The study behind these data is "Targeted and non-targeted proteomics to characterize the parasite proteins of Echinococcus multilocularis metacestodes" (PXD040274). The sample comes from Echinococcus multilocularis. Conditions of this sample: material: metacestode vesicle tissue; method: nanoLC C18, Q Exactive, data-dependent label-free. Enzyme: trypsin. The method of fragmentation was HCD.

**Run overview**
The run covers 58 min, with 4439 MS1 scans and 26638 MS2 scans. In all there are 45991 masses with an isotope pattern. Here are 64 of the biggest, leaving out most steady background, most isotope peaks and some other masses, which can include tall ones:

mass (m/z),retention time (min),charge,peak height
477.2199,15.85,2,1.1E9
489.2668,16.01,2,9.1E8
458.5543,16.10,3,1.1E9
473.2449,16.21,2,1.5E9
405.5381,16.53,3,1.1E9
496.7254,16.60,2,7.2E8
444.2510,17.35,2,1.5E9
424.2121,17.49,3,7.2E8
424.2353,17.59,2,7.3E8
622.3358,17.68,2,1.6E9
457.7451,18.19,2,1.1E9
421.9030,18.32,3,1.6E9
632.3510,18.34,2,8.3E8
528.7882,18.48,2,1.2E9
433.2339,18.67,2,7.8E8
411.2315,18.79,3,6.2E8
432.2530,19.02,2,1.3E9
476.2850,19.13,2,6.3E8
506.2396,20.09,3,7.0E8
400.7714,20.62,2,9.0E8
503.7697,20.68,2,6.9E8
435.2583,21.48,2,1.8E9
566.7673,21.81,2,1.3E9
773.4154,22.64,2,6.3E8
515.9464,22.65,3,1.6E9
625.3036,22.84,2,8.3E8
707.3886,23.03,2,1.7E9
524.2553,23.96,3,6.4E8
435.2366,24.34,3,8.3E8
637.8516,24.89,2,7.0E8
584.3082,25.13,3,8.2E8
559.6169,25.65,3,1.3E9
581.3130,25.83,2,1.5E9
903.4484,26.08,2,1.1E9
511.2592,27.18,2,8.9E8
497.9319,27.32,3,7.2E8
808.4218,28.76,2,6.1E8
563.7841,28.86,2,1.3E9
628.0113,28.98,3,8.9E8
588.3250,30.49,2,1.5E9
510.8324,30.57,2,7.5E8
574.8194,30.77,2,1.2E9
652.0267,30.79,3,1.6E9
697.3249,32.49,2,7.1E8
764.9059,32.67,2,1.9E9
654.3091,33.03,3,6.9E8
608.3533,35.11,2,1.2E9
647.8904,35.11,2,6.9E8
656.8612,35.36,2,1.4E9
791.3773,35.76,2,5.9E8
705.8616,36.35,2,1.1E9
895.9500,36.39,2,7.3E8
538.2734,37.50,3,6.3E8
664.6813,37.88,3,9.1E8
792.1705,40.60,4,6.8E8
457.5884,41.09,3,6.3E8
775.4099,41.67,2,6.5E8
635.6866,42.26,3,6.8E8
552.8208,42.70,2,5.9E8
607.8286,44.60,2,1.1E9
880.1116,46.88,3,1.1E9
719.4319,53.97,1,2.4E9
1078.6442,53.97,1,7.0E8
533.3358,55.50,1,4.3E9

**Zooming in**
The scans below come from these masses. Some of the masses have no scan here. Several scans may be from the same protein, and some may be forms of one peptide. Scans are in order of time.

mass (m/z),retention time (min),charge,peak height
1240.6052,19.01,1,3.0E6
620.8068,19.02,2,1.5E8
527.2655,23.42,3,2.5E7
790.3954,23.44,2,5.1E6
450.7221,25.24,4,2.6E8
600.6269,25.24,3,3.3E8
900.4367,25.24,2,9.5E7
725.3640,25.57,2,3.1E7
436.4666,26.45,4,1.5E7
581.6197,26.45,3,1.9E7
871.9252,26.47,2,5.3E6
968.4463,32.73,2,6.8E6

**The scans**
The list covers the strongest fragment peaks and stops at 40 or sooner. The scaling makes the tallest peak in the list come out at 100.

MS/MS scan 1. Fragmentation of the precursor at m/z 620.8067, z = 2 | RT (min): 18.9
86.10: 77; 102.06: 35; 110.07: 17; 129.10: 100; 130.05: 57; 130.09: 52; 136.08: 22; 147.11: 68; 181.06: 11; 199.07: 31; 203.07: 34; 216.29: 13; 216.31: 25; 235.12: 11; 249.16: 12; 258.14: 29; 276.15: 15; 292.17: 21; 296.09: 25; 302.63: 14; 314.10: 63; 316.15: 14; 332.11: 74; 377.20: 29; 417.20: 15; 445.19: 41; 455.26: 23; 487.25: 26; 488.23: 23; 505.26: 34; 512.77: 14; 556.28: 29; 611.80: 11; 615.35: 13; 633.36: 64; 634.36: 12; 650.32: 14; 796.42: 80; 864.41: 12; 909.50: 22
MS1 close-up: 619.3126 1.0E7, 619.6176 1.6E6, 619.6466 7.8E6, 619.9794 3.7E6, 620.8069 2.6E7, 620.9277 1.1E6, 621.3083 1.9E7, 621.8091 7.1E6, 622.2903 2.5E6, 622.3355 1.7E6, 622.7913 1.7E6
Assignments: 147.11 y1, 276.15 y2, 377.20 y3, 505.26 y4, 633.36 y5, 796.42 y6, 909.50 y7, 455.26 y7++, 512.77 y8++, 556.28 y9++, 130.05 b1, 332.11 b3, 445.19 b4, 864.41 b7, 129.10 y1-H2O, 130.09 y1-NH3, 258.14 y2-H2O, 487.25 y4-H2O, 488.23 y4-NH3, 615.35 y5-H2O, 199.07 b2-H2O, 314.10 b3-H2O, 102.06 a1, 417.20 a4, 611.80 precursor-H2O++, 203.07 internal SD, 292.17 internal YK, 316.15 internal SDL, 86.10 imm L/I, 136.08 imm Y
Ranking: {"[Acetyl]-SSDLYKQTEK": 0.99}
Source protein: Ornithine aminotransferase (EmuJ_001032200, U6I0U1)

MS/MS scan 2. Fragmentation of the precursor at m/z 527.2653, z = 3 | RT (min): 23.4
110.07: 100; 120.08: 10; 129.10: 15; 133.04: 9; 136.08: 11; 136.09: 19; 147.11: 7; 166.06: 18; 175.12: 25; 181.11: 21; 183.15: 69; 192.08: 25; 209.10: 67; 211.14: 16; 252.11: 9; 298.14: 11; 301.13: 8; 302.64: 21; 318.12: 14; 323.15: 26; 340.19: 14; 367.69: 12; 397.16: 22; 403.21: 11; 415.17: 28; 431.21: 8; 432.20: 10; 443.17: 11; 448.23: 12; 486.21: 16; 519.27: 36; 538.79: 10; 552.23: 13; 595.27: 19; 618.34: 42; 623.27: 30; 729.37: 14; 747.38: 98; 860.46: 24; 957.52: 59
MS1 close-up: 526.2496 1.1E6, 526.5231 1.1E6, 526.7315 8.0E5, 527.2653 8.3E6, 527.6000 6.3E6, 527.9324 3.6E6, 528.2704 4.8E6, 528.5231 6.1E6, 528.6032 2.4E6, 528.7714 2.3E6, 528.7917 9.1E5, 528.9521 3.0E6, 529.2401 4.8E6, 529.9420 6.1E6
Assignments: 175.12 y1, 448.23 y3, 519.27 y4, 618.34 y5, 747.38 y6, 860.46 y7, 957.52 y8, 209.10 b2, 323.15 b3, 486.21 b4, 623.27 b5, 318.12 y2-NH3, 431.21 y3-NH3, 729.37 y6-H2O, 538.79 y9-H2O++, 181.11 a2, 183.15 internal PI-CO, 211.14 internal PI, 252.11 internal HN, 301.13 internal YH, 340.19 internal PIE, 415.17 internal HNY, 552.23 internal HNYH, 110.07 imm H, 133.04 imm C(cam), 136.08 imm Y
Ranking: {"AHNYHPIEVALC[Carbamidomethyl]R": 0.99}
Source protein: Ornithine aminotransferase (EmuJ_001032200, U6I0U1)

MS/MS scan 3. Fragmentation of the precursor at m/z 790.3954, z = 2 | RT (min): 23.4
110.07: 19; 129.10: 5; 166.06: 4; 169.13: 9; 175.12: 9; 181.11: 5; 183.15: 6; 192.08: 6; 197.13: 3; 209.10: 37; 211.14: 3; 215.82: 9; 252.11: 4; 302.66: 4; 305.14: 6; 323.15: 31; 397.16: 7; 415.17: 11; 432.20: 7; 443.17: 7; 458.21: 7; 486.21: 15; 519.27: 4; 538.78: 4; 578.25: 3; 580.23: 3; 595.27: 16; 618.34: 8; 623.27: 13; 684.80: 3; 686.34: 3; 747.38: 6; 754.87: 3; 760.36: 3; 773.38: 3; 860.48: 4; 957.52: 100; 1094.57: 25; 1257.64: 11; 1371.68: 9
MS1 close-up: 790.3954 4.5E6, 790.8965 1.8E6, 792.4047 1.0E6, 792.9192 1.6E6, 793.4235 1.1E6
Same neutral mass as scan 2, at another charge and at about the same time. Recurring here: that scan's b3, b4, b5, y1, y4, y5, y6 and y8.
Assignments: 175.12 y1, 519.27 y4, 618.34 y5, 747.38 y6, 957.52 y8, 1094.57 y9, 1257.64 y10, 1371.68 y11, 686.34 y11++, 754.87 y12++, 209.10 b2, 323.15 b3, 486.21 b4, 623.27 b5, 538.78 y9-H2O++, 305.14 b3-H2O, 181.11 a2, 458.21 a4, 595.27 a5, 183.15 internal PI-CO, 211.14 internal PI, 252.11 internal HN, 415.17 internal HNY, 110.07 imm H
Ranking: {"AHNYHPIEVALC[Carbamidomethyl]R": 0.99}
Source protein: Ornithine aminotransferase (EmuJ_001032200, U6I0U1)

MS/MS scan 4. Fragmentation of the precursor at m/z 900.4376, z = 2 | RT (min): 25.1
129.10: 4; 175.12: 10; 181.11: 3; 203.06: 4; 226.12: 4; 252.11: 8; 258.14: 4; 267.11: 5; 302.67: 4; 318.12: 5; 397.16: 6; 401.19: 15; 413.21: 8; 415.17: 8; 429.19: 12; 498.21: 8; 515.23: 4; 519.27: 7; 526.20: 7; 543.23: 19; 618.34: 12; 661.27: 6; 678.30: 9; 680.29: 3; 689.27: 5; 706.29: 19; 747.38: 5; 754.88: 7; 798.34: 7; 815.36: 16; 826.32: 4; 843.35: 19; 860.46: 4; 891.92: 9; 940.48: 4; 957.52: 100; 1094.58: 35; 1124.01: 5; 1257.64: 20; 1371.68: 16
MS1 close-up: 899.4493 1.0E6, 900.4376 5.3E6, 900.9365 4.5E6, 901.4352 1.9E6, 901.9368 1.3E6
Against scan 3, this peptide measures about 220.08 Da heavier. Shared peaks include scan 3's y4, y5, y6, y8, y9, y10, y11 and y12++. Shifted by that mass: scan 3's b2 to 429.19 (b4 here), b3 to 543.23 (b5 here), b4 to 706.29 (b6 here), b5 to 843.35 (b7 here).
Assignments: 175.12 y1, 519.27 y4, 618.34 y5, 747.38 y6, 957.52 y8, 1094.58 y9, 1257.64 y10, 1371.68 y11, 754.88 y12++, 429.19 b4, 543.23 b5, 706.29 b6, 843.35 b7, 318.12 y2-NH3, 940.48 y8-NH3, 526.20 b5-NH3, 689.27 b6-NH3, 826.32 b7-NH3, 401.19 a4, 515.23 a5, 678.30 a6, 815.36 a7, 891.92 precursor-NH3++, 252.11 internal HN, 415.17 internal HNY
Ranking: {"YGAHNYHPIEVALC[Carbamidomethyl]R": 0.99}
Source protein: Ornithine aminotransferase (EmuJ_001032200, U6I0U1)

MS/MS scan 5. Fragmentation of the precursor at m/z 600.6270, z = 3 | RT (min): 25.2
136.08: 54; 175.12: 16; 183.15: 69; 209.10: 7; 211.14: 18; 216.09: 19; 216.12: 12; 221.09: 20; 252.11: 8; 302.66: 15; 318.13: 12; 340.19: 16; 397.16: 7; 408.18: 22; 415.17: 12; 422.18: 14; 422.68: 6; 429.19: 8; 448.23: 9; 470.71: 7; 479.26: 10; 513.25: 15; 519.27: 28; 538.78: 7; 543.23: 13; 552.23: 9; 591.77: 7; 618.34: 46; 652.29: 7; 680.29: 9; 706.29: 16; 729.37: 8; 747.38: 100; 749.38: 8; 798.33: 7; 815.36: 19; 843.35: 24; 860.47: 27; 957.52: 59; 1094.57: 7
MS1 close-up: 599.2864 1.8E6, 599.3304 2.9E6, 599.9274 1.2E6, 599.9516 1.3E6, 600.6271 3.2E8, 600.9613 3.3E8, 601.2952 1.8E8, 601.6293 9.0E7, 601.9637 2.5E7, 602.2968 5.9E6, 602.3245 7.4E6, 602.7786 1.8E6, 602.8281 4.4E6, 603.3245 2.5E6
Same neutral mass as scan 4, in a different charge state and at about the same time. Shared peaks include scan 4's b6, b7, y1, y4, y5, y6, y8 and y9.
Assignments: 175.12 y1, 448.23 y3, 519.27 y4, 618.34 y5, 747.38 y6, 860.47 y7, 957.52 y8, 479.26 y8++, 1094.57 y9, 221.09 b2, 429.19 b4, 543.23 b5, 706.29 b6, 843.35 b7, 422.18 b7++, 470.71 b8++, 591.77 b10++, 729.37 y6-H2O, 538.78 y9-H2O++, 815.36 a7, 183.15 internal PI-CO, 209.10 internal AH, 211.14 internal PI, 252.11 internal HN, 340.19 internal PIE, 415.17 internal HNY, 552.23 internal HNYH, 136.08 imm Y
Ranking: {"YGAHNYHPIEVALC[Carbamidomethyl]R": 0.99}
Source protein: Ornithine aminotransferase (EmuJ_001032200, U6I0U1)

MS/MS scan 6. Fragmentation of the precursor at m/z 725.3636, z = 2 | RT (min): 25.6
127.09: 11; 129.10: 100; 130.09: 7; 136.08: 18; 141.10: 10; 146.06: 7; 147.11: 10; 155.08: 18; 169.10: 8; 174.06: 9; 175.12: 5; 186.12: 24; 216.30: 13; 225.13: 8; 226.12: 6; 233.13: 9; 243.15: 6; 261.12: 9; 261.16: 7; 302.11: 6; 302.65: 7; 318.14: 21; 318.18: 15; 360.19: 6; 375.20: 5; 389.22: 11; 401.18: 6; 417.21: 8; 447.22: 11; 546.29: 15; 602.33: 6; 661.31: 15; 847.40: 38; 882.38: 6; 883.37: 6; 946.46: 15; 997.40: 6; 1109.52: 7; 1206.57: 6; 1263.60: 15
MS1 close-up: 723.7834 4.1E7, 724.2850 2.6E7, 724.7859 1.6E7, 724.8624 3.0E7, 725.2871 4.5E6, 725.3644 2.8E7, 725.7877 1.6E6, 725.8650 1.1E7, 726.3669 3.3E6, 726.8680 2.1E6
Assignments: 147.11 y1, 261.16 y2, 318.18 y3, 447.22 y4, 546.29 y5, 661.31 y6, 847.40 y7, 946.46 y8, 1109.52 y9, 1206.57 y10, 1263.60 y11, 186.12 b2, 243.15 b3, 602.33 b6, 129.10 y1-H2O, 130.09 y1-NH3, 169.10 b2-NH3, 225.13 b3-H2O, 226.12 b3-NH3, 127.09 internal GP-CO, 155.08 internal GP, 233.13 internal PY-CO, 261.12 internal PY, 302.11 internal WD, 318.14 internal GPY, 360.19 internal PYV, 417.21 internal GPYV, 136.08 imm Y
Ranking: {"GKGPYVWDVEGNK as its M+1 isotope": 0.99}
Source protein: Ornithine aminotransferase (EmuJ_001032200, U6I0U1)

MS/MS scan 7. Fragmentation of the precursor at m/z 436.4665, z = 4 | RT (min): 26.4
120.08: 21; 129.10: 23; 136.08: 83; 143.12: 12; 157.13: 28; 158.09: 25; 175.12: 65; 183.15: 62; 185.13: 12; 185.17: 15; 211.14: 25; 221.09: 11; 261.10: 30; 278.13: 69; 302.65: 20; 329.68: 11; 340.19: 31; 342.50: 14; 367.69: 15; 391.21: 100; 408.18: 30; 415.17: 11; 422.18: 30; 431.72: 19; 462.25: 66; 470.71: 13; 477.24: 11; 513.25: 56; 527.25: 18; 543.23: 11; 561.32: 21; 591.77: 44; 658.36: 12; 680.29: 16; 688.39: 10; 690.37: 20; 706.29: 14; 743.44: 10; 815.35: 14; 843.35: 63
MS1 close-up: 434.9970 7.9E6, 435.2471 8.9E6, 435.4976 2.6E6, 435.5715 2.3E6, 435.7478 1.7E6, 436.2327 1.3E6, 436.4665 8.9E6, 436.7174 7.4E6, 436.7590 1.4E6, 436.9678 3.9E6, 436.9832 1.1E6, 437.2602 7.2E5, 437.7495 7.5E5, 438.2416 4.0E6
Compared with scan 5, the neutral mass is about 57.02 Da lighter. The peaks in common include scan 5's b2, b5, b6, b7, b7++, b8++, b10++ and y1. Shifted by that mass: scan 5's y3 to 391.21, y4 to 462.25, y5 to 561.32, y6 to 690.37.
Assignments: 175.12 y1, 278.13 y2, 391.21 y3, 462.25 y4, 561.32 y5, 690.37 y6, 221.09 b2, 543.23 b5, 706.29 b6, 843.35 b7, 422.18 b7++, 470.71 b8++, 527.25 b9++, 591.77 b10++, 158.09 y1-NH3, 261.10 y2-NH3, 815.35 a7, 157.13 internal AL-CO, 183.15 internal PI-CO, 185.13 internal AL, 211.14 internal PI, 340.19 internal PIE, 415.17 internal HNY, 477.24 internal HPIE, 136.08 imm Y
Ranking: {"YGAHNYHPIEVALCR": 0.99}
Source protein: Ornithine aminotransferase (EmuJ_001032200, U6I0U1)

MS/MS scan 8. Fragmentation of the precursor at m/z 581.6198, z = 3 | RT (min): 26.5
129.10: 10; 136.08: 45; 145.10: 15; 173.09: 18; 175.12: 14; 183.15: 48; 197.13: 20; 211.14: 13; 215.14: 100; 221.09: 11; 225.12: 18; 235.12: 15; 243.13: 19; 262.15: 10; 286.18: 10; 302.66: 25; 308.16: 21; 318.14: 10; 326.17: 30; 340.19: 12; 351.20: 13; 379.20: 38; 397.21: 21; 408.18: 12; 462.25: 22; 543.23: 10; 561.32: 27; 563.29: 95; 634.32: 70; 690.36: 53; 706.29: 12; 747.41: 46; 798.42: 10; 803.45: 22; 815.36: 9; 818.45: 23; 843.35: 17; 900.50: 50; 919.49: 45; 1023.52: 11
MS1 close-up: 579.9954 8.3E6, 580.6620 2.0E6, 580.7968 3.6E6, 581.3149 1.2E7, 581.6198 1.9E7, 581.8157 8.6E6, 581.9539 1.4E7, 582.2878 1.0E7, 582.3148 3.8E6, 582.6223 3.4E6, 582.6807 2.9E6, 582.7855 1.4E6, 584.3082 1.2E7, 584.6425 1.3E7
Same neutral mass as scan 7, at another charge and at about the same time. Recurring here: scan 7's b2, b5, b6, b7, y1, y4, y5 and y6.
Assignments: 175.12 y1, 462.25 y4, 561.32 y5, 690.36 y6, 803.45 y7, 900.50 y8, 221.09 b2, 543.23 b5, 706.29 b6, 843.35 b7, 815.36 a7, 340.19 internal PIE, 136.08 imm Y
Ranking: {"YGAHNYHPIEVALCR": 0.99}
Source protein: Ornithine aminotransferase (EmuJ_001032200, U6I0U1)

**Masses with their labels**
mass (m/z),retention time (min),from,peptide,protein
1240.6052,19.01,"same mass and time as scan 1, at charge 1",[Acetyl]-SSDLYKQTEK,Ornithine aminotransferase (U6I0U1)
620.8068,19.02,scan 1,[Acetyl]-SSDLYKQTEK,Ornithine aminotransferase (U6I0U1)
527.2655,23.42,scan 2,AHNYHPIEVALC[Carbamidomethyl]R,Ornithine aminotransferase (U6I0U1)
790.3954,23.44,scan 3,AHNYHPIEVALC[Carbamidomethyl]R,Ornithine aminotransferase (U6I0U1)
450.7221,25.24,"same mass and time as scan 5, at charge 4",YGAHNYHPIEVALC[Carbamidomethyl]R,Ornithine aminotransferase (U6I0U1)
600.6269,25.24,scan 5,YGAHNYHPIEVALC[Carbamidomethyl]R,Ornithine aminotransferase (U6I0U1)
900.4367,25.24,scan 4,YGAHNYHPIEVALC[Carbamidomethyl]R,Ornithine aminotransferase (U6I0U1)
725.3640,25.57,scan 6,GKGPYVWDVEGNK as its M+1 isotope,Ornithine aminotransferase (U6I0U1)
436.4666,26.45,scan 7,YGAHNYHPIEVALCR,Ornithine aminotransferase (U6I0U1)
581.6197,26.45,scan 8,YGAHNYHPIEVALCR,Ornithine aminotransferase (U6I0U1)
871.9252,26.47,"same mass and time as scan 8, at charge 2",YGAHNYHPIEVALCR,Ornithine aminotransferase (U6I0U1)
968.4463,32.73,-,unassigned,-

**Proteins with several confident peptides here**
- Scans 1, 2, 3, 4, 5, 6, 7 and 8: 4 peptides of Ornithine aminotransferase (EmuJ_001032200, U6I0U1). These scans cover residues 2-11 and 22-49 of its 412 residues.